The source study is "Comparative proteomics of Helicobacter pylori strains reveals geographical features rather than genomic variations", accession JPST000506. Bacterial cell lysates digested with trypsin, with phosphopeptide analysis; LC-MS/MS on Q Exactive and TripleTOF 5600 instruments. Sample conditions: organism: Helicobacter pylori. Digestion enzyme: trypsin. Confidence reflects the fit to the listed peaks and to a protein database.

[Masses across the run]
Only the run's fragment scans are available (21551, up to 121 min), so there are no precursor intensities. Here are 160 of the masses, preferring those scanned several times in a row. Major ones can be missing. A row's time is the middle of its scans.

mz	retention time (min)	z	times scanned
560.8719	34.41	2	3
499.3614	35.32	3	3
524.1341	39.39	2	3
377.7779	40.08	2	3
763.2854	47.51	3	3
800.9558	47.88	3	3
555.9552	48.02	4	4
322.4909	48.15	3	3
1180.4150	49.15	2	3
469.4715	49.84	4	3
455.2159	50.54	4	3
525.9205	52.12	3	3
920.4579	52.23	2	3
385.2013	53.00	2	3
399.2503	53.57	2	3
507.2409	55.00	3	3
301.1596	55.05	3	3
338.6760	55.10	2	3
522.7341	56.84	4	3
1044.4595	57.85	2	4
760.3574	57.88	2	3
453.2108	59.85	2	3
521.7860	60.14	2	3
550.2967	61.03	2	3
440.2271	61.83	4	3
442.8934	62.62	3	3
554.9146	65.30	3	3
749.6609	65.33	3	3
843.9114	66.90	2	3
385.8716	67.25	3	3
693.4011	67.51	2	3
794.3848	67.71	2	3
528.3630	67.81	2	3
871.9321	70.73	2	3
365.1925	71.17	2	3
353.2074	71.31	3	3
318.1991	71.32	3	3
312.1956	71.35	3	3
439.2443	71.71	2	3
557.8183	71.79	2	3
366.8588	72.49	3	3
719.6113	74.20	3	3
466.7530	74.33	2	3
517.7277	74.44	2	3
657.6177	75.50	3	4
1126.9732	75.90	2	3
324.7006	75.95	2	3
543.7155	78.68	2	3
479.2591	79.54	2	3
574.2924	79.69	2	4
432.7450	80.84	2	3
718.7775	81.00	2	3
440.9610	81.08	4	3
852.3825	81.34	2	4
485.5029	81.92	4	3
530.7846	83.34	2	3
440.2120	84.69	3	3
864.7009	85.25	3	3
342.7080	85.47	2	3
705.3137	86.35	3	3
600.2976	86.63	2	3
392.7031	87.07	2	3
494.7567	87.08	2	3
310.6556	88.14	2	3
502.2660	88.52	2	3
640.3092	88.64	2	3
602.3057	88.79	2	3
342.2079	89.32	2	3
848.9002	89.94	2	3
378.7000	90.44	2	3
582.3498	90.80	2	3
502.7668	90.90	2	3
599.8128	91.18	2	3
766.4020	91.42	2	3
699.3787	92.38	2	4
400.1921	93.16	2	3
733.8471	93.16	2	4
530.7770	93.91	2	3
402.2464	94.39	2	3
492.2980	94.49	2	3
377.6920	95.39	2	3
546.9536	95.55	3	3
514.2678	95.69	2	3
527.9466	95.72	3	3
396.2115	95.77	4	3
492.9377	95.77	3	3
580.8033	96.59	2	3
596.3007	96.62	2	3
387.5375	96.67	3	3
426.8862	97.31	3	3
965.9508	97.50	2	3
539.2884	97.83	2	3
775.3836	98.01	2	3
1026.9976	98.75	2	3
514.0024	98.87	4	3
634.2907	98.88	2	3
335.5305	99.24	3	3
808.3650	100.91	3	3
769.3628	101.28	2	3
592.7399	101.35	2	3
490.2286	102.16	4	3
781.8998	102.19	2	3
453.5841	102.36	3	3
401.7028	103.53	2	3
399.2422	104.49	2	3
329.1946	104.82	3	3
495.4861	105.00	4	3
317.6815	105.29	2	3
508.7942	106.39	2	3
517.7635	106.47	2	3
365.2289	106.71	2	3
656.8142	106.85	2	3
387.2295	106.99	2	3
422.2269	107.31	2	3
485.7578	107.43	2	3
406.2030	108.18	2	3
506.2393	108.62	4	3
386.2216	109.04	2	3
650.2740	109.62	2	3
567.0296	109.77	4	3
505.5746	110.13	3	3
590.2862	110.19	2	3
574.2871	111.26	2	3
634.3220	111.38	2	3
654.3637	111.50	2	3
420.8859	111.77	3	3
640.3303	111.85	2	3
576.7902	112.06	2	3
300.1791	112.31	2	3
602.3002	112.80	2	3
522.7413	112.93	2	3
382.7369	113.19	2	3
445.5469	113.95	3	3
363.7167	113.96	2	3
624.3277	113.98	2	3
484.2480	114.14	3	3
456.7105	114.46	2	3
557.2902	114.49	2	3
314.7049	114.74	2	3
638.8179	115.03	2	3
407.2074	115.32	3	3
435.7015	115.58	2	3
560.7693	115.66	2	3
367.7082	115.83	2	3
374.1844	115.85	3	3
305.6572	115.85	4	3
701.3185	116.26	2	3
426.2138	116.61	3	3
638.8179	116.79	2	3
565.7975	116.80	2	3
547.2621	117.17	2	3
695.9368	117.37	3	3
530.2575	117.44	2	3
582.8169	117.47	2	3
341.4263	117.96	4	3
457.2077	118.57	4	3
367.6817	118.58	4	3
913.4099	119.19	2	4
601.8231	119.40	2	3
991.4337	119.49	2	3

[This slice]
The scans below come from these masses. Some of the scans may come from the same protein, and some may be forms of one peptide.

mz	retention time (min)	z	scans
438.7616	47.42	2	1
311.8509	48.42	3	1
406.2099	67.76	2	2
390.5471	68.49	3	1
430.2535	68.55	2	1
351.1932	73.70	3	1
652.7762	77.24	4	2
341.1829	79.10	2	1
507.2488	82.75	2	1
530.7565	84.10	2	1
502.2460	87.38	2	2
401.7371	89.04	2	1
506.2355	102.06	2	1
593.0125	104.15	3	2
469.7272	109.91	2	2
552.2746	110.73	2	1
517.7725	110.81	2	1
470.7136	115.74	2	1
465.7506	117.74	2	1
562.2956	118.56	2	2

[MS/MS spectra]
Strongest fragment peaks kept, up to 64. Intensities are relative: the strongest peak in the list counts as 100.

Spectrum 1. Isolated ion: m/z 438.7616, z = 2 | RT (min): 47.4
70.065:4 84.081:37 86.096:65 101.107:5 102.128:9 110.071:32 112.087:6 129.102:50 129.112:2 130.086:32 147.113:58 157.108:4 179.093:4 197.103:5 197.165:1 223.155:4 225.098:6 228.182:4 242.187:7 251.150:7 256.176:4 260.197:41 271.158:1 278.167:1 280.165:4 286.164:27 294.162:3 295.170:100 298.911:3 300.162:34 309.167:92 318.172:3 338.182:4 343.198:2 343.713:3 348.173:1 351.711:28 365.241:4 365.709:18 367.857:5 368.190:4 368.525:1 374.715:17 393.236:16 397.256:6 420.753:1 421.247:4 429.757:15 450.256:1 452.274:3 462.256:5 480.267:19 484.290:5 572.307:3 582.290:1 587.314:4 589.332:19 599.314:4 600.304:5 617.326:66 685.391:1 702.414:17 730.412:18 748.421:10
Suggested sequence: RVHSHLK (0.98)
Protein: Orotate phosphoribosyltransferase (pyrE, A0A1A9HBE0)
Marked peaks:
y1: 147.113
y2: 260.197
y3: 397.256
y4: 484.290
b2: 256.176
b3: 393.236
b4: 480.267
b5: 617.326
b5^2+: 309.167
b6: 730.412
b6^2+: 365.709
y1-H2O: 129.102
y1-NH3: 130.086
y2-H2O: 242.187
b4-H2O: 462.256
b5-H2O: 599.314
b5-NH3: 600.304
b5-H2O^2+: 300.162
a1: 129.112
a2: 228.182
a3: 365.241
a4: 452.274
a5: 589.332
a6: 702.414
parent-H2O^2+: 429.757
internal-HS-CO: 197.103
internal-HL-CO: 223.155
internal-HS: 225.098
internal-HL: 251.150
internal-SHL: 338.182
K-NH3 immonium: 84.081
L/I immonium: 86.096
K immonium: 101.107
H immonium: 110.071
R-NH3 immonium: 112.087

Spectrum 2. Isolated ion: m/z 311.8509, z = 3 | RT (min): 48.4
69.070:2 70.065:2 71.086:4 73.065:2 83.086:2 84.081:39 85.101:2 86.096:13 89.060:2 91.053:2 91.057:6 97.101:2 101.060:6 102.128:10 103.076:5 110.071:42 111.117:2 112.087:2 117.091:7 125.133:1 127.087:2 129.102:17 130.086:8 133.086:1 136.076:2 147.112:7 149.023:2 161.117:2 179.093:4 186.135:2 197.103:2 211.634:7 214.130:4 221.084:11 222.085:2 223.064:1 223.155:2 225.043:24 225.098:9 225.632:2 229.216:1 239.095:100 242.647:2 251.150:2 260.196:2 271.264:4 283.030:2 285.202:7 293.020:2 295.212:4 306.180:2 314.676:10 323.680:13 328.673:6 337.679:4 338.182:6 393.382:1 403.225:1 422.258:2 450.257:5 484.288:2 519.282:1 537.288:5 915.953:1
Suggested sequence: (cam)-RVHSHLK (0.45); else RVH(cam)SHLK (0.05); else something unlisted (0.50)
The site of the modification is ambiguous.
Protein: Orotate phosphoribosyltransferase (pyrE, A0A1A9HBE0), if the peptide is right
Marked peaks (best match):
y1: 147.112
y2: 260.196
y4: 484.288
y4^2+: 242.647
b1: 214.130
b3: 450.257
b3^2+: 225.632
b4: 537.288
b5^2+: 337.679
y1-H2O: 129.102
y1-NH3: 130.086
b4-H2O: 519.282
b5-H2O^2+: 328.673
a1: 186.135
a2: 285.202
a3: 422.258
internal-SHL: 338.182
K-NH3 immonium: 84.081
L/I immonium: 86.096
H immonium: 110.071
R-NH3 immonium: 112.087

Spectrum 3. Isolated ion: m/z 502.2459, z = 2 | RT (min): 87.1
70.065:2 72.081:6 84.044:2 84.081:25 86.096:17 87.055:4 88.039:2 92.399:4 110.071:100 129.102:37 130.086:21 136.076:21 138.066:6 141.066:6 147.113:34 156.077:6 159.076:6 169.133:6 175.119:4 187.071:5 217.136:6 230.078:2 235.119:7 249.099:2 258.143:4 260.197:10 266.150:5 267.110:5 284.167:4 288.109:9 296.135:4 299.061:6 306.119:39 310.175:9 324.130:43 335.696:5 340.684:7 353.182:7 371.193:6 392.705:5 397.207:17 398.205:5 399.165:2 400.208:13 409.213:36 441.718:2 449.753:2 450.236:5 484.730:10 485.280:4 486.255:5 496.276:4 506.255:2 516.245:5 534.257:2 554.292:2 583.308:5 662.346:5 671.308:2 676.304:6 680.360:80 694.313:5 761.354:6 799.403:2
Suggested sequence: GEHPSVSYK (0.99)
Protein: Small ribosomal subunit protein bS1 (rpsA, P56008)
Marked peaks:
y1: 147.113
y2: 310.175
y3: 397.207
y4: 496.276
y5: 583.308
y6: 680.360
y6^2+: 340.684
y7^2+: 409.213
b2: 187.071
b3: 324.130
b7: 694.313
y1-H2O: 129.102
y1-NH3: 130.086
y6-H2O: 662.346
y7-H2O: 799.403
y7-H2O^2+: 400.208
b3-H2O: 306.119
b7-H2O: 676.304
a2: 159.076
a3: 296.135
internal-HP: 235.119
internal-EH-H2O: 249.099
internal-EH: 267.110
internal-PSVS: 371.193
internal-PSVSY: 534.257
P immonium: 70.065
V immonium: 72.081
E-H2O immonium: 84.044
K-NH3 immonium: 84.081
H immonium: 110.071
Y immonium: 136.076

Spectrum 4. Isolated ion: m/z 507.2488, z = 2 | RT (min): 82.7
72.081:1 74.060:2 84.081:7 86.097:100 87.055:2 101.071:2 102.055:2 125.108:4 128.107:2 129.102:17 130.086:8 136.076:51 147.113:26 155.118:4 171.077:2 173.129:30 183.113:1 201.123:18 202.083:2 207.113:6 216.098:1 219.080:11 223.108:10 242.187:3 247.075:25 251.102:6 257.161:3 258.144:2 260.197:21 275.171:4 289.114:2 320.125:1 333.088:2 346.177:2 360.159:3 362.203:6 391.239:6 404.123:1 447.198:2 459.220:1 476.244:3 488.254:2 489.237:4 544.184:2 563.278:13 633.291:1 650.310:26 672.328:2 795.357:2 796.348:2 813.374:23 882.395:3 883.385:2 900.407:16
Suggested sequence: LSYSSNSQK (0.99)
Protein: Peptidase (BB432_04835, A0AAX0RHC9)
Marked peaks:
y1: 147.113
y2: 275.171
y3: 362.203
y4: 476.244
y5: 563.278
y6: 650.310
y7: 813.374
y8: 900.407
b2: 201.123
y1-H2O: 129.102
y1-NH3: 130.086
y2-H2O: 257.161
y2-NH3: 258.144
y4-NH3: 459.220
y7-H2O: 795.357
y7-NH3: 796.348
y8-H2O: 882.395
y8-NH3: 883.385
b2-H2O: 183.113
b3-H2O: 346.177
a2: 173.129
internal-SN: 202.083
internal-SQ: 216.098
internal-SY-CO: 223.108
internal-SY: 251.102
internal-SSN: 289.114
K-NH3 immonium: 84.081
L/I immonium: 86.097
N immonium: 87.055
Q immonium: 101.071
Y immonium: 136.076

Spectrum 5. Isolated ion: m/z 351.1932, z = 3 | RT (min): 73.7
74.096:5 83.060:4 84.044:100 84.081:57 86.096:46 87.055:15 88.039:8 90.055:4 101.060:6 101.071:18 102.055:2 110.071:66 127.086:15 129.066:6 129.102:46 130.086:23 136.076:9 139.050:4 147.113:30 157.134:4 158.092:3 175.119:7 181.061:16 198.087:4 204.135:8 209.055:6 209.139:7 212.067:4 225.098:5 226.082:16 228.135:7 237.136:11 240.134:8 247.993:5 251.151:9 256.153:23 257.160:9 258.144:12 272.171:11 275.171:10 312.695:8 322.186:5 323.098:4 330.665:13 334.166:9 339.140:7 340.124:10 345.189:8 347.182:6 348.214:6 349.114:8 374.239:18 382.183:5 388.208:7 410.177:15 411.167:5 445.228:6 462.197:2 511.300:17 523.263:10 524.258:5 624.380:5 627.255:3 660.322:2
Suggested sequence: QNNALHVQK (0.99)
Protein: Protein-L-isoaspartate O-methyltransferase (pcm, A0AAE7DVS3)
Marked peaks:
y1: 147.113
y2: 275.171
y3: 374.239
y4: 511.300
y4^2+: 256.153
y5: 624.380
y5^2+: 312.695
y6^2+: 348.214
y1-H2O: 129.102
y1-NH3: 130.086
y2-H2O: 257.160
y2-NH3: 258.144
b2-H2O: 225.098
b2-NH3: 226.082
b3-H2O: 339.140
b3-NH3: 340.124
b4-H2O: 410.177
b5-H2O: 523.263
b6-H2O: 660.322
b6-H2O^2+: 330.665
a1: 101.071
parent-H2O^3+: 345.189
internal-HV-CO: 209.139
internal-VQ: 228.135
internal-HV: 237.136
internal-LH: 251.151
internal-ALH: 322.186
Q-NH3 immonium: 84.044
K-NH3 immonium: 84.081
L/I immonium: 86.096
N immonium: 87.055
H immonium: 110.071

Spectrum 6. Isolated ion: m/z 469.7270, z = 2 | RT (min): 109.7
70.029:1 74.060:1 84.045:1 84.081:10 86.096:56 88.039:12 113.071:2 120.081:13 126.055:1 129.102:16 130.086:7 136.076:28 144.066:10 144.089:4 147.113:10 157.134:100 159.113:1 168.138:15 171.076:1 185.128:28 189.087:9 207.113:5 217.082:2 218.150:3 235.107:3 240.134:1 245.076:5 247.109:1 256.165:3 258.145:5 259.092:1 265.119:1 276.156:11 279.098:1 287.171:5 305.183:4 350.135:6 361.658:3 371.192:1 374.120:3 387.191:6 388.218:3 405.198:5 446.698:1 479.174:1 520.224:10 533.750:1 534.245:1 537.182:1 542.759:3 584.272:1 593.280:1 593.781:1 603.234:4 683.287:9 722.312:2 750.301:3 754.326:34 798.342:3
Suggested sequence: AIAYDEEK (0.99)
Protein: a variant or close relative of Small ribosomal subunit protein bS1 (rpsA, P56008)
Marked peaks:
y1: 147.113
y2: 276.156
y3: 405.198
y4: 520.224
y5: 683.287
y6: 754.326
b2: 185.128
b3: 256.165
y1-H2O: 129.102
y1-NH3: 130.086
y2-H2O: 258.145
y3-H2O: 387.191
a2: 157.134
internal-AY-CO: 207.113
internal-DE-CO: 217.082
internal-AY: 235.107
internal-DE: 245.076
internal-EE: 259.092
internal-YD: 279.098
internal-AYD: 350.135
internal-DEE: 374.120
internal-AYDE: 479.174
internal-YDEE: 537.182
E-H2O immonium: 84.045
K-NH3 immonium: 84.081
L/I immonium: 86.096
D immonium: 88.039
Y immonium: 136.076

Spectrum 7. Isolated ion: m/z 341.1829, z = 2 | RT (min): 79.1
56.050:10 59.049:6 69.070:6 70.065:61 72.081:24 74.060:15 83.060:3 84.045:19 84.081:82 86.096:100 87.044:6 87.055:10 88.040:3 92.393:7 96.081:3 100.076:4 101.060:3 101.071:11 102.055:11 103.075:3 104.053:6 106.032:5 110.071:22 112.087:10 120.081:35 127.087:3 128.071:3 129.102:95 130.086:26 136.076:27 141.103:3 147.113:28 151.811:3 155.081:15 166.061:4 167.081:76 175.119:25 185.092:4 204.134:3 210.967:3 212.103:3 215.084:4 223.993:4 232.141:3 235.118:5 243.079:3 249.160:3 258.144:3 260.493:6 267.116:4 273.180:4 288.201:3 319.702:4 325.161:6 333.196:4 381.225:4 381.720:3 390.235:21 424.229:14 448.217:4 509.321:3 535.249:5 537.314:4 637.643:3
Suggested sequence: none found

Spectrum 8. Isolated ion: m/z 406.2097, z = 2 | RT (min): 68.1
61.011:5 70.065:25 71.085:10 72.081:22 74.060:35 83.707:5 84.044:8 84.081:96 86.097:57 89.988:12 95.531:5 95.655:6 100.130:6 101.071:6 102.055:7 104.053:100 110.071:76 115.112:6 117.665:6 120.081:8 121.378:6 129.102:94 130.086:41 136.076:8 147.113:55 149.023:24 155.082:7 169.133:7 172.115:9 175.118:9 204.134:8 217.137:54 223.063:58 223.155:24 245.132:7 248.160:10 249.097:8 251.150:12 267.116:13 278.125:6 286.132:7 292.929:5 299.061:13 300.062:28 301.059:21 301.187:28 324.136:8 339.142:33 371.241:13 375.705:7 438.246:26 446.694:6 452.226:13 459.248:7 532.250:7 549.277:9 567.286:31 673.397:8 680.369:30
Suggested sequence: MLEHGPK (0.90)
Protein: tRNA U34 carboxymethyltransferase (cmoB, O25173)
Marked peaks:
y1: 147.113
y3: 301.187
y4: 438.246
y5: 567.286
y6: 680.369
b2: 245.132
y1-H2O: 129.102
y1-NH3: 130.086
y5-H2O: 549.277
a2: 217.137
internal-GP: 155.082
P immonium: 70.065
E-H2O immonium: 84.044
K-NH3 immonium: 84.081
L/I immonium: 86.097
E immonium: 102.055
M immonium: 104.053
H immonium: 110.071

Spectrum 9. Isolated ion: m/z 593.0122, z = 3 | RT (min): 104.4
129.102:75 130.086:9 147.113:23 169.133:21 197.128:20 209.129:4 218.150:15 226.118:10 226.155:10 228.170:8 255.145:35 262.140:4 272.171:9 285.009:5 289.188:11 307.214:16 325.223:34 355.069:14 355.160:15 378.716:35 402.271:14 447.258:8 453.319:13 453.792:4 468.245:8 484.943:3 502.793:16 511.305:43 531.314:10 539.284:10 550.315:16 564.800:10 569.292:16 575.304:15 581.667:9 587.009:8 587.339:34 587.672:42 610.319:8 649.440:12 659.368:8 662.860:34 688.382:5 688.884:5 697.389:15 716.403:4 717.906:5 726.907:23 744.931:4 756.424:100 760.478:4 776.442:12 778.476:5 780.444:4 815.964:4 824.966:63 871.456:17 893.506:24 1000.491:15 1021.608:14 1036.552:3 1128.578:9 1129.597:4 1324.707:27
Suggested sequence: KPVKPVKEDPQELAAK (0.99)
Protein: PDZ domain-containing protein (F7218_02155, A0A7K1NZ75)
Marked peaks:
y1: 147.113
y2: 218.150
y3: 289.188
y4: 402.271
y5: 531.314
y6: 659.368
y7: 756.424
y7^2+: 378.716
y8: 871.456
y9: 1000.491
y10: 1128.578
y10^2+: 564.800
y12: 1324.707
y12^2+: 662.860
y13^2+: 726.907
y13^3+: 484.943
y14^2+: 776.442
y15^2+: 824.966
y15^3+: 550.315
b2: 226.155
b3: 325.223
b4: 453.319
b6: 649.440
b8^2+: 453.792
b9: 1021.608
b9^2+: 511.305
b12^2+: 688.382
b13^2+: 744.931
b14^2+: 780.444
b15^2+: 815.964
y1-H2O: 129.102
y1-NH3: 130.086
y13-H2O^2+: 717.906
b2-NH3: 209.129
b3-H2O: 307.214
b9-NH3^2+: 502.793
parent-H2O^3+: 587.009
parent-NH3^3+: 587.339
internal-PV-CO: 169.133
internal-PV: 197.128
internal-PQ: 226.118
internal-VK: 228.170
internal-PQE: 355.160
internal-PQEL: 468.245
internal-PQELA: 539.284
internal-PVKED: 569.292
internal-PQELAA: 610.319
parent-NH3^3+ isotope: 587.672
b12^2+ isotope: 688.884

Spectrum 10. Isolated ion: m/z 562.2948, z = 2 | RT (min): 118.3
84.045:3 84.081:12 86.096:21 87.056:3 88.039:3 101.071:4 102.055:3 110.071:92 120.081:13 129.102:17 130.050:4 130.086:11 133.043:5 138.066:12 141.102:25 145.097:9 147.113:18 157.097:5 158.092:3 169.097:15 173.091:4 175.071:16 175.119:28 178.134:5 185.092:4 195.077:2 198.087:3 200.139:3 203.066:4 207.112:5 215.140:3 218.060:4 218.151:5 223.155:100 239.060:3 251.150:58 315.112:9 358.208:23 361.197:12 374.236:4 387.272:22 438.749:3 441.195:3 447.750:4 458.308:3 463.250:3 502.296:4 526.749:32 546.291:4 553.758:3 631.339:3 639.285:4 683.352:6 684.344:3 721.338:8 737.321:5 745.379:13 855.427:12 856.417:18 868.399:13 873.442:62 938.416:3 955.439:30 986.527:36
Suggested sequence: HIQNEDVLR (0.99)
Protein: Pyridoxine 5'-phosphate synthase (pdxJ, Q9ZJ29)
Marked peaks:
y1: 175.119
y3: 387.272
y4: 502.296
y5: 631.339
y6: 745.379
y7: 873.442
y8: 986.527
b2: 251.150
b6: 737.321
y1-NH3: 158.092
y7-H2O: 855.427
y7-NH3: 856.417
b3-H2O: 361.197
a2: 223.155
E-H2O immonium: 84.045
L/I immonium: 86.096
N immonium: 87.056
D immonium: 88.039
Q immonium: 101.071
E immonium: 102.055
H immonium: 110.071

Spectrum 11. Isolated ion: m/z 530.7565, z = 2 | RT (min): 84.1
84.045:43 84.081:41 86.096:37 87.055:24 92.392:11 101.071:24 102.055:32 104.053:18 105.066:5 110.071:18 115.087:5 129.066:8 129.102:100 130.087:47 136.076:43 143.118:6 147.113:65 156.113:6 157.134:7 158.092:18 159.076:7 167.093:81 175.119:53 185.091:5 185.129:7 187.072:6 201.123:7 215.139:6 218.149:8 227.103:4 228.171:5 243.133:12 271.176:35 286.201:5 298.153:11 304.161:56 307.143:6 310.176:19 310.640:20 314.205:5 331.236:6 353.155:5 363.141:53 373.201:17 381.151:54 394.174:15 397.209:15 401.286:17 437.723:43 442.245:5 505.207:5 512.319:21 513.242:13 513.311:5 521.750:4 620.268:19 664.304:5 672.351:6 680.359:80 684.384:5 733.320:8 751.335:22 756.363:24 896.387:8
Compared with scan 3, this peptide measures about 57.02 Da heavier. Shared peaks include scan 3's b2, y1, y2, y3 and y6. Moved by the same mass, divided by the ion's charge: scan 3's b3 to 381.151, b7 to 751.335, y7^2+ to 437.723.
Suggested sequence: GEH(cam)PSVSYK (0.75); else something unlisted (0.25)
Protein: Small ribosomal subunit protein bS1 (rpsA, P56008), if the peptide is right
Marked peaks:
y1: 147.113
y2: 310.176
y3: 397.209
y6: 680.359
y7^2+: 437.723
b2: 187.072
b3: 381.151
b6: 664.304
b7: 751.335
y1-H2O: 129.102
y1-NH3: 130.087
b3-H2O: 363.141
b7-H2O: 733.320
b8-H2O: 896.387
a2: 159.076
a3: 353.155
parent-H2O^2+: 521.750
E-H2O immonium: 84.045
K-NH3 immonium: 84.081
E immonium: 102.055
H immonium: 110.071
Y immonium: 136.076

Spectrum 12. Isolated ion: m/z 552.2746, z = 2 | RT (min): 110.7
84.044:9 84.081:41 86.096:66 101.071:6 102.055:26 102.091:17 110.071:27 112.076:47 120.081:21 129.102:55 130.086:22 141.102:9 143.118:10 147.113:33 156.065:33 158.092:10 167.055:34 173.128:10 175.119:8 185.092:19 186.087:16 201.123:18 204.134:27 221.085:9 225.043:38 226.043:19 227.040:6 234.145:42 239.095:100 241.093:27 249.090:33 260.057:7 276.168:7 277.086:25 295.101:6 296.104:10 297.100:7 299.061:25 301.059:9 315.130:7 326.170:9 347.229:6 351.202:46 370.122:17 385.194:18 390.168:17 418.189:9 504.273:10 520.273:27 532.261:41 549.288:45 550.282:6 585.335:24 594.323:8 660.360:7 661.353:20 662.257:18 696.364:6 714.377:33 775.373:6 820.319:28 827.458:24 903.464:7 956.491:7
Suggested sequence: M(ox)ELETHLSK (0.99)
Protein: Glutamyl-tRNA reductase (hemA, A0A7K1NYX9)
Marked peaks:
y1: 147.113
y2: 234.145
y3: 347.229
y5: 585.335
y6: 714.377
y7: 827.458
y8: 956.491
b2: 277.086
b3: 390.168
y1-H2O: 129.102
y1-NH3: 130.086
y6-H2O: 696.364
b3-CH4SO: 326.170
a2: 249.090
parent-CH4SO^2+: 520.273
E-H2O immonium: 84.044
K-NH3 immonium: 84.081
L/I immonium: 86.096
E immonium: 102.055
H immonium: 110.071

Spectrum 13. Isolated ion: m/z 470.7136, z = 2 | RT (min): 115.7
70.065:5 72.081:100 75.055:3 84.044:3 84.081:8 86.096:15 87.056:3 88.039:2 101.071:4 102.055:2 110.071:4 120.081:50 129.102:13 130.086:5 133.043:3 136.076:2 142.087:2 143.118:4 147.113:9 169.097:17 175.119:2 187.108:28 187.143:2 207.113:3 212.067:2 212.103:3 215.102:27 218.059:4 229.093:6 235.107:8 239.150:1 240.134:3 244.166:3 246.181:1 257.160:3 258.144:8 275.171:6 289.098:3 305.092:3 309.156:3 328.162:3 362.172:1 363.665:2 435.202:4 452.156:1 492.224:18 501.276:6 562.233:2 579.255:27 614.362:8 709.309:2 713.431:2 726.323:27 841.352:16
Suggested sequence: VDFSGC(cam)QK (0.99)
Protein: ABC transporter permease (HGK51_07095, A0ABD7CEK5)
Marked peaks:
y1: 147.113
y2: 275.171
y3: 435.202
y4: 492.224
y5: 579.255
y6: 726.323
y6^2+: 363.665
y7: 841.352
b2: 215.102
b3: 362.172
y1-H2O: 129.102
y1-NH3: 130.086
y2-H2O: 257.160
y2-NH3: 258.144
y5-NH3: 562.233
a2: 187.108
internal-FS-CO: 207.113
internal-GC(cam): 218.059
internal-FS: 235.107
internal-C(cam)Q: 289.098
internal-SGC(cam): 305.092
internal-FSGC(cam): 452.156
V immonium: 72.081
Q-NH3 immonium: 84.044
K-NH3 immonium: 84.081
D immonium: 88.039
Q immonium: 101.071
F immonium: 120.081
C(cam) immonium: 133.043

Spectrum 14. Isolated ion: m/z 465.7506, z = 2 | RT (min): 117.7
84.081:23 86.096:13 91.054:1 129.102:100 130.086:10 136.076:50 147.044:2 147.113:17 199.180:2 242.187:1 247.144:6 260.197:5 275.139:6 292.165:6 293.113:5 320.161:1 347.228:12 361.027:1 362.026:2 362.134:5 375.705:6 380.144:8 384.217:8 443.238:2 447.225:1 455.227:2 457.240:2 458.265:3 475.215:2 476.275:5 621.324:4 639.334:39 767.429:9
Suggested sequence: YKYESLK (0.99)
Protein: 4Fe-4S ferredoxin/ iron-sulfur binding protein (fdx, A0A1V3AWW9)
Marked peaks:
y1: 147.113
y2: 260.197
y3: 347.228
y4: 476.275
y5: 639.334
y6: 767.429
y6^2+: 384.217
b2: 292.165
b3: 455.227
y1-H2O: 129.102
y1-NH3: 130.086
y2-H2O: 242.187
y4-H2O: 458.265
y5-H2O: 621.324
y6-NH3^2+: 375.705
b2-NH3: 275.139
parent-NH3^2+: 457.240
internal-YE: 293.113
internal-YES-H2O: 362.134
internal-YES: 380.144
K-NH3 immonium: 84.081
L/I immonium: 86.096
Y immonium: 136.076

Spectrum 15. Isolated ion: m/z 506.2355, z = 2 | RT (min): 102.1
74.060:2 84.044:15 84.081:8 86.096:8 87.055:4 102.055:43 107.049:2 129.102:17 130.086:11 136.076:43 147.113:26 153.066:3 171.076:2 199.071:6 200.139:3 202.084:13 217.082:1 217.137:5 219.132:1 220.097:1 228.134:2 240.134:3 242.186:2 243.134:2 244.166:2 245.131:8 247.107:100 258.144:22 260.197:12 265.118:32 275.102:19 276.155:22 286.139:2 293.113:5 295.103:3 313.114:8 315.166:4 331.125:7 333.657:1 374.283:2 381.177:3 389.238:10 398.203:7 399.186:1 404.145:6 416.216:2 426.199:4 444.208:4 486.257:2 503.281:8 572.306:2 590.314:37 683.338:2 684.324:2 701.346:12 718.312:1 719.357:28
Suggested sequence: EYESNIEK (0.99)
Protein: Glutamyl-tRNA reductase (hemA, A0A7K1NYX9)
Marked peaks:
y1: 147.113
y2: 276.155
y3: 389.238
y4: 503.281
y5: 590.314
y6: 719.357
b2: 293.113
y1-H2O: 129.102
y1-NH3: 130.086
y2-H2O: 258.144
y4-NH3: 486.257
y5-H2O: 572.306
y6-H2O: 701.346
b2-H2O: 275.102
b3-H2O: 404.145
a1: 102.055
a2: 265.118
internal-ES-H2O: 199.071
internal-NI-CO: 200.139
internal-SN: 202.084
internal-ES: 217.082
internal-NI: 228.134
internal-IE: 243.134
internal-ESN-H2O: 313.114
internal-SNI: 315.166
internal-ESN: 331.125
internal-ESNI: 444.208
E-H2O immonium: 84.044
K-NH3 immonium: 84.081
L/I immonium: 86.096
N immonium: 87.055
Y immonium: 136.076

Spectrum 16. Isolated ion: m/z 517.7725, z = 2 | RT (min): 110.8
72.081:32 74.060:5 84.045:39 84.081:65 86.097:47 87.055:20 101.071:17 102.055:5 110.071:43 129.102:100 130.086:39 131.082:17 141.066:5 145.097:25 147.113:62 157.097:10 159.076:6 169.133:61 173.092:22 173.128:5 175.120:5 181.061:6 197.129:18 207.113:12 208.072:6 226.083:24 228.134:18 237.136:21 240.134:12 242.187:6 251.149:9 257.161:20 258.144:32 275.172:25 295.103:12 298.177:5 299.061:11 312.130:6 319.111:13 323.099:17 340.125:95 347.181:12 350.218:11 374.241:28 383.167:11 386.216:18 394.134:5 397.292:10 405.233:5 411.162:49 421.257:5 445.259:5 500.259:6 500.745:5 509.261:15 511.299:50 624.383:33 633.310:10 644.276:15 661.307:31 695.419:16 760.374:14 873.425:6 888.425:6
Relative to scan 5, the neutral mass is about 17.03 Da lighter. The peaks in common include scan 5's y1, y2, y3, y4 and y5.
Suggested sequence: (pyro)-QNNALHVQK (0.99)
Protein: Protein-L-isoaspartate O-methyltransferase (pcm, A0AAE7DVS3)
Marked peaks:
y1: 147.113
y2: 275.172
y3: 374.241
y4: 511.299
y5: 624.383
y6: 695.419
y7^2+: 405.233
b2: 226.083
b3: 340.125
b4: 411.162
b6: 661.307
b7: 760.374
b8: 888.425
y1-H2O: 129.102
y1-NH3: 130.086
y2-H2O: 257.161
y2-NH3: 258.144
b2-H2O: 208.072
b3-NH3: 323.099
b4-NH3: 394.134
b6-NH3: 644.276
a1: 84.045
a3: 312.130
a4: 383.167
a6: 633.310
parent-NH3^2+: 509.261
internal-VQ: 228.134
internal-HV: 237.136
internal-LH: 251.149
internal-LHV: 350.218
internal-ALHV: 421.257
V immonium: 72.081
K-NH3 immonium: 84.081
L/I immonium: 86.097
N immonium: 87.055
Q immonium: 101.071
H immonium: 110.071

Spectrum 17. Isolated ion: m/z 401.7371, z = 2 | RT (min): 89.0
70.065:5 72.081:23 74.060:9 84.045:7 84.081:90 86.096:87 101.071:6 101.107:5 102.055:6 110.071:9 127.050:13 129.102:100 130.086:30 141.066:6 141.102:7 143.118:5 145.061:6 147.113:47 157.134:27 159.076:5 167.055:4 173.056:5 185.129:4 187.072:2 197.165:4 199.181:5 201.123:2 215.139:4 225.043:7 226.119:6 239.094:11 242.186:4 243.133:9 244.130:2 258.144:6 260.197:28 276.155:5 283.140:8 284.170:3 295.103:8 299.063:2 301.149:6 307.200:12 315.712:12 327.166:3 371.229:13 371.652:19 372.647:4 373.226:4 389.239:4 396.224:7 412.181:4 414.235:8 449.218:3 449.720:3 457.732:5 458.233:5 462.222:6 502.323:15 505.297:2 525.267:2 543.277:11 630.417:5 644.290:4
Suggested sequence: GDKIEIK (0.99)
Protein: site-specific DNA-methyltransferase (adenine-specific) (HGK51_07335, A0ABD7CEN4)
Marked peaks:
y1: 147.113
y2: 260.197
y3: 389.239
y4: 502.323
y5: 630.417
y5^2+: 315.712
y6^2+: 373.226
b2: 173.056
b3: 301.149
b4: 414.235
b5: 543.277
y1-H2O: 129.102
y1-NH3: 130.086
y2-H2O: 242.186
y3-H2O: 371.229
y5-NH3^2+: 307.200
b3-H2O: 283.140
b4-H2O: 396.224
b5-H2O: 525.267
a2: 145.061
E-H2O immonium: 84.045
K-NH3 immonium: 84.081
L/I immonium: 86.096
K immonium: 101.107
E immonium: 102.055

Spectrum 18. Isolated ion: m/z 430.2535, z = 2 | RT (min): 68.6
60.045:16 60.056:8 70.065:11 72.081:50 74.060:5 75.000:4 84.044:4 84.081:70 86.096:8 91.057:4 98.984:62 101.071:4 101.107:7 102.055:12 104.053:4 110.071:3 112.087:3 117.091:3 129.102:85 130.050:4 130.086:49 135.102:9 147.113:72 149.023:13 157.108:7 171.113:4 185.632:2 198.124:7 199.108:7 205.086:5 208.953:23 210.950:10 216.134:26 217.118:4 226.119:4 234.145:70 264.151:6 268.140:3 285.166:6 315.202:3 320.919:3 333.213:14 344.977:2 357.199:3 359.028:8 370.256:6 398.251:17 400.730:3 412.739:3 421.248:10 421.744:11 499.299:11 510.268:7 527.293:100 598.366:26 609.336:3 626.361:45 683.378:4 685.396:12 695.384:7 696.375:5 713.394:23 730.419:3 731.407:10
Suggested sequence: RQLEVSK (0.99)
Protein: Small ribosomal subunit protein bS1 (rpsA, P56008)
Marked peaks:
y1: 147.113
y2: 234.145
y3: 333.213
b2: 285.166
b3: 398.251
b4: 527.293
b4^2+: 264.151
b5: 626.361
b6: 713.394
b6^2+: 357.199
y1-H2O: 129.102
y1-NH3: 130.086
y2-H2O: 216.134
y2-NH3: 217.118
y3-H2O: 315.202
b2-NH3: 268.140
b4-NH3: 510.268
b5-NH3: 609.336
b6-H2O: 695.384
a3: 370.256
a4: 499.299
a5: 598.366
a6: 685.396
parent-H2O^2+: 421.248
parent-NH3^2+: 421.744
S immonium: 60.045
V immonium: 72.081
E-H2O immonium: 84.044
K-NH3 immonium: 84.081
L/I immonium: 86.096
Q immonium: 101.071
K immonium: 101.107
E immonium: 102.055
R-NH3 immonium: 112.087

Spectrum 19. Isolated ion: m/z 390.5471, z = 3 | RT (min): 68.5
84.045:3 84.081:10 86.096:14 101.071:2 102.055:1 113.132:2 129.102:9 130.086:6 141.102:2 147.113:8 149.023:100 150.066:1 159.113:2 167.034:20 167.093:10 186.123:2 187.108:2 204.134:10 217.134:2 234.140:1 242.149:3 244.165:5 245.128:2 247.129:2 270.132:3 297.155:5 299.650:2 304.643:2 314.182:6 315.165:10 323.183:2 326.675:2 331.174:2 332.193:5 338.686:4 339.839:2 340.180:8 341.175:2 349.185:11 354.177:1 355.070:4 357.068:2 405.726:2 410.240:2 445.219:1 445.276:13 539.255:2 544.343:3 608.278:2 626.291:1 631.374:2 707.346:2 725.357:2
Suggested sequence: (cam)-HKTDSVIQGK (0.40); else H(cam)KTDSVIQGK (0.20); else HK(cam)TDSVIQGK (0.10); else something unlisted (0.30)
The site of the modification is ambiguous.
Protein: Small ribosomal subunit protein bS1 (rpsA, P56008), if the peptide is right
Marked peaks (best match):
y1: 147.113
y2: 204.134
y3: 332.193
y4: 445.276
y5: 544.343
y6: 631.374
b2: 323.183
b4: 539.255
b4^2+: 270.132
b5: 626.291
b6: 725.357
y1-H2O: 129.102
y1-NH3: 130.086
y2-H2O: 186.123
y2-NH3: 187.108
y3-H2O: 314.182
y3-NH3: 315.165
b5-H2O: 608.278
b5-H2O^2+: 304.643
b6-H2O: 707.346
b6-H2O^2+: 354.177
a1: 167.093
Q-NH3 immonium: 84.045
K-NH3 immonium: 84.081
L/I immonium: 86.096
Q immonium: 101.071

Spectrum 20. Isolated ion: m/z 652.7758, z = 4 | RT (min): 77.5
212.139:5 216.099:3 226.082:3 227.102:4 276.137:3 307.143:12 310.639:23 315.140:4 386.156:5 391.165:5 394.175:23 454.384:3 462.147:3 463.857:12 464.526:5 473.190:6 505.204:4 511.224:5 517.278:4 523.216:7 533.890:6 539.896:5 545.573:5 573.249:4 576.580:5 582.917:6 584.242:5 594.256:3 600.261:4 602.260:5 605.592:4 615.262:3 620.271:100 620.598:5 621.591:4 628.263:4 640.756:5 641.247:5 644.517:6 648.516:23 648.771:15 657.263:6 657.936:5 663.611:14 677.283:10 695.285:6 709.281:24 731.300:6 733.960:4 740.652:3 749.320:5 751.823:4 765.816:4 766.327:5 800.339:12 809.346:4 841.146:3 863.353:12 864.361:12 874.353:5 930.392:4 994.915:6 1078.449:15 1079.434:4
Suggested sequence: M(ox)KDEHNQEHDHLSQNEPESC(cam)K (0.75); else something unlisted (0.25)
Marked peaks:
y2: 307.143
y3: 394.175
y4: 523.216
y5: 620.271
y5^2+: 310.639
y6: 749.320
y7: 863.353
y9: 1078.449
b2: 276.137
b3: 391.165
b5: 657.263
b6^2+: 386.156
b10^2+: 640.756
b11^2+: 709.281
b11^3+: 473.190
b12^2+: 765.816
b13^2+: 809.346
b13^3+: 539.896
b15^2+: 930.392
b15^3+: 620.598
b16^2+: 994.915
b16^3+: 663.611
y4-H2O: 505.204
y5-H2O: 602.260
y6-H2O: 731.300
b2-CH4SO: 212.139
b13-H2O^2+: 800.339
b14-H2O^2+: 864.361
parent-NH3^4+: 648.516
internal-SQ: 216.099
internal-EP: 227.102
parent-NH3^4+ isotope: 648.771

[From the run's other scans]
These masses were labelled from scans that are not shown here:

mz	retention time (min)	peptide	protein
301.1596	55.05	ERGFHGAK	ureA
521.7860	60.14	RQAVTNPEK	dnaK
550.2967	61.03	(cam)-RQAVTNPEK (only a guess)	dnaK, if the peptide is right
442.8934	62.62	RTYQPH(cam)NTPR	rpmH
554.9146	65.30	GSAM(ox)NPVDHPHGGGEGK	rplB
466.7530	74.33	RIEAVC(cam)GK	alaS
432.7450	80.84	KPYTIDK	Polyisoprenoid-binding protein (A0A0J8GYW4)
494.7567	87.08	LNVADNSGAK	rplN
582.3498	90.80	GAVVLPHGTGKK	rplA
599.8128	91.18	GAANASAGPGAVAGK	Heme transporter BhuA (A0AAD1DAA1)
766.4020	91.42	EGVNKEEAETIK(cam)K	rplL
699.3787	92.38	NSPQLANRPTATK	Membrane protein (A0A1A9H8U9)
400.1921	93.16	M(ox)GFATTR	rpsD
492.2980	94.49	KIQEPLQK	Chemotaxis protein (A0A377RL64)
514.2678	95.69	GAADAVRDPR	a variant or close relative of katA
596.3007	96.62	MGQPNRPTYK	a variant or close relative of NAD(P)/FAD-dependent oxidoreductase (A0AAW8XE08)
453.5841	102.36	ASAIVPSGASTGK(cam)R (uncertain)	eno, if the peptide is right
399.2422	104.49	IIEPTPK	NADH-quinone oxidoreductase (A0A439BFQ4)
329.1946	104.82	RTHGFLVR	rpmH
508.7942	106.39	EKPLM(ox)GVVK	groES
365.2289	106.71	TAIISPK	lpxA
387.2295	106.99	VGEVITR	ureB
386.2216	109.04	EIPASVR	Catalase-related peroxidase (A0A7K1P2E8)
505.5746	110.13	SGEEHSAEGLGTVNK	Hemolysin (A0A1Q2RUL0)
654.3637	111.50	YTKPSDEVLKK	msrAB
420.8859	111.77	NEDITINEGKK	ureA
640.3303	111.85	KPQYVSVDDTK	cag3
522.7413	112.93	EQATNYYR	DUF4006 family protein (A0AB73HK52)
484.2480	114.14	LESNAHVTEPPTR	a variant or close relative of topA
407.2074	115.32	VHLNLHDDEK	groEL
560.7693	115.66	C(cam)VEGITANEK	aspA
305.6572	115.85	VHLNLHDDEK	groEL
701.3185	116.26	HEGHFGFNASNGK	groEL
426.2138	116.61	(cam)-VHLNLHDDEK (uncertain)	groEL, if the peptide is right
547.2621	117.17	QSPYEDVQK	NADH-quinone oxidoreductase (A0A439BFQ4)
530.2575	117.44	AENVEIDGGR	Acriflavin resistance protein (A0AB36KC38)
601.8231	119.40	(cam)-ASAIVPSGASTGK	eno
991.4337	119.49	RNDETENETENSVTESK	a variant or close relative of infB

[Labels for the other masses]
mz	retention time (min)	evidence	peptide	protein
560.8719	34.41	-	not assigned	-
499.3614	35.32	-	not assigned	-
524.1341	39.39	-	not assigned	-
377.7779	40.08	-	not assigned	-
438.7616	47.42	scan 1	RVHSHLK	pyrE
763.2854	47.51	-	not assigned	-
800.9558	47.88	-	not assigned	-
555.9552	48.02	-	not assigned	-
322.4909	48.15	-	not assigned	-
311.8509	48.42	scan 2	(cam)-RVHSHLK (only a guess)	pyrE, if the peptide is right
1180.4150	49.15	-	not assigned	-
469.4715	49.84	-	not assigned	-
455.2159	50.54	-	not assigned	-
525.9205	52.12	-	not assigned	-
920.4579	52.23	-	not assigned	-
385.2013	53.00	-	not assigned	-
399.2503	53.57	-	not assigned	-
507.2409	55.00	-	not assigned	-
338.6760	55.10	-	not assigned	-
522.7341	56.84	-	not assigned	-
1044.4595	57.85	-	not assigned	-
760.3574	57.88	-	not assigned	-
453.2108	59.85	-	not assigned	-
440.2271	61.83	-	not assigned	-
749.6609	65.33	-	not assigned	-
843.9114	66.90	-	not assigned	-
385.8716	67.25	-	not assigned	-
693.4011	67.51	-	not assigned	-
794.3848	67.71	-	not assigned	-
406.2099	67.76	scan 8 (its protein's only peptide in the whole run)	MLEHGPK	cmoB (rests on one peptide)
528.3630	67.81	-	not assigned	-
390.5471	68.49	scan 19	(cam)-HKTDSVIQGK (only a guess)	rpsA, if the peptide is right
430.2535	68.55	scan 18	RQLEVSK	rpsA
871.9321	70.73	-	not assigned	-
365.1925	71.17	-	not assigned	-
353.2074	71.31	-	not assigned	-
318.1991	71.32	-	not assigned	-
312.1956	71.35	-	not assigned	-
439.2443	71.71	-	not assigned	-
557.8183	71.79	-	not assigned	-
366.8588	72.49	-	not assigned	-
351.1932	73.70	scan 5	QNNALHVQK	pcm
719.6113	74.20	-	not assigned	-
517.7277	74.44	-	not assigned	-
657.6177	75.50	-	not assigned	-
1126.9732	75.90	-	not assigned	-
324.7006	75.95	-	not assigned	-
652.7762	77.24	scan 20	M(ox)KDEHNQEHDHLSQNEPESC(cam)K (uncertain)	-
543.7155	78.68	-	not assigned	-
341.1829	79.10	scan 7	not assigned	-
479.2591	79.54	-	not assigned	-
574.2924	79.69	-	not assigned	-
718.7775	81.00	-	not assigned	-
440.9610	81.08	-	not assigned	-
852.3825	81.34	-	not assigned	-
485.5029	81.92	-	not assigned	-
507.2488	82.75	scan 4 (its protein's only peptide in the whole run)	LSYSSNSQK	Peptidase (A0AAX0RHC9) (rests on one peptide)
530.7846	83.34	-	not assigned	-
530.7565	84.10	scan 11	GEH(cam)PSVSYK (uncertain)	rpsA, if the peptide is right
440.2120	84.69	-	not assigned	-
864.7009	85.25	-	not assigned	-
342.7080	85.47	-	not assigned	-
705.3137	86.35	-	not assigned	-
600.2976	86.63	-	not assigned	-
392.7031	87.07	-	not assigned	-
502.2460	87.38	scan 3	GEHPSVSYK	rpsA
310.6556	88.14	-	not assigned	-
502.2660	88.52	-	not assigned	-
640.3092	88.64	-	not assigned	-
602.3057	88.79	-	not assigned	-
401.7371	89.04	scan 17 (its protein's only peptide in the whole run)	GDKIEIK	site-specific DNA-methyltransferase (adenine-specific) (A0ABD7CEN4) (rests on one peptide)
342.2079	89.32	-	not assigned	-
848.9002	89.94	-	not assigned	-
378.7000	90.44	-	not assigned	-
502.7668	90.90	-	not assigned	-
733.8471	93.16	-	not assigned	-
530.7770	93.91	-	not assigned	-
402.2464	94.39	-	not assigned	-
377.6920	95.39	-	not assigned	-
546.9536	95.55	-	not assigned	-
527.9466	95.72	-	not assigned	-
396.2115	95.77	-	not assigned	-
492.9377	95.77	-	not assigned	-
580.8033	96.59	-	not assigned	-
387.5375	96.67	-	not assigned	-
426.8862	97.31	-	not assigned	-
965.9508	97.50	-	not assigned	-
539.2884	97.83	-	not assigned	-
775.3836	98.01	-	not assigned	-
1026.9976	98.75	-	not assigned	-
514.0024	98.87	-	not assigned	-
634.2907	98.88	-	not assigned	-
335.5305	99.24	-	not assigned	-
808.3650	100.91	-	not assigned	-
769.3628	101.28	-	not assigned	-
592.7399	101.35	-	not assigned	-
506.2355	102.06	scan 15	EYESNIEK	hemA
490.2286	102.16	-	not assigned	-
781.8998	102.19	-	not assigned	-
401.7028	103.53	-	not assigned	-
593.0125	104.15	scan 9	KPVKPVKEDPQELAAK	PDZ domain-containing protein (A0A7K1NZ75)
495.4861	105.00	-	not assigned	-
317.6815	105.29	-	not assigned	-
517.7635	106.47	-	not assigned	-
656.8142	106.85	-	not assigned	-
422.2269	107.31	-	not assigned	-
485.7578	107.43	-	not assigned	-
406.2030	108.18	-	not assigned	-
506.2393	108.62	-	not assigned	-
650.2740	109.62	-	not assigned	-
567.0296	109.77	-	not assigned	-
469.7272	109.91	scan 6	AIAYDEEK	a variant or close relative of rpsA
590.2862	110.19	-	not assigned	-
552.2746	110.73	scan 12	M(ox)ELETHLSK	hemA
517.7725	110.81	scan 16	(pyro)-QNNALHVQK	pcm
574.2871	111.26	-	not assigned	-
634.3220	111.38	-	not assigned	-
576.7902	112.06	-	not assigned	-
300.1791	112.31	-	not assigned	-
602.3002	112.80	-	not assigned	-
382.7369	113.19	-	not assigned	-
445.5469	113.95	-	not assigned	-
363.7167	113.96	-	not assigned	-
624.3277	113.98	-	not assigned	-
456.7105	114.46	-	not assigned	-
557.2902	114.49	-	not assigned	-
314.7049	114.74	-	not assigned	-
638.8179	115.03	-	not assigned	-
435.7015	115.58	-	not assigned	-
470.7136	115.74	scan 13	VDFSGC(cam)QK	ABC transporter permease (A0ABD7CEK5)
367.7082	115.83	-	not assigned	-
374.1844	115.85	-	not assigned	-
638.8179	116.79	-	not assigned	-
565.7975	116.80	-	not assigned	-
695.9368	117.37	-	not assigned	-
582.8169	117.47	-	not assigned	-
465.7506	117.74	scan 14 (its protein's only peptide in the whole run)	YKYESLK	fdx (rests on one peptide)
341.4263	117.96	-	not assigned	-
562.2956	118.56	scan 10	HIQNEDVLR	pdxJ
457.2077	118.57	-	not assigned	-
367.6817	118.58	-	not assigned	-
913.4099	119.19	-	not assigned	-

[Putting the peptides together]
- Scans 3, 6 and 18: 3 peptides of Small ribosomal subunit protein bS1 (rpsA, P56008) or of its close relatives. Scans 11 and 19 may belong here too.
- Scans 12 and 15: 2 peptides of Glutamyl-tRNA reductase (hemA, A0A7K1NYX9). These scans cover residues 1-9 and 382-389 of its 449 residues.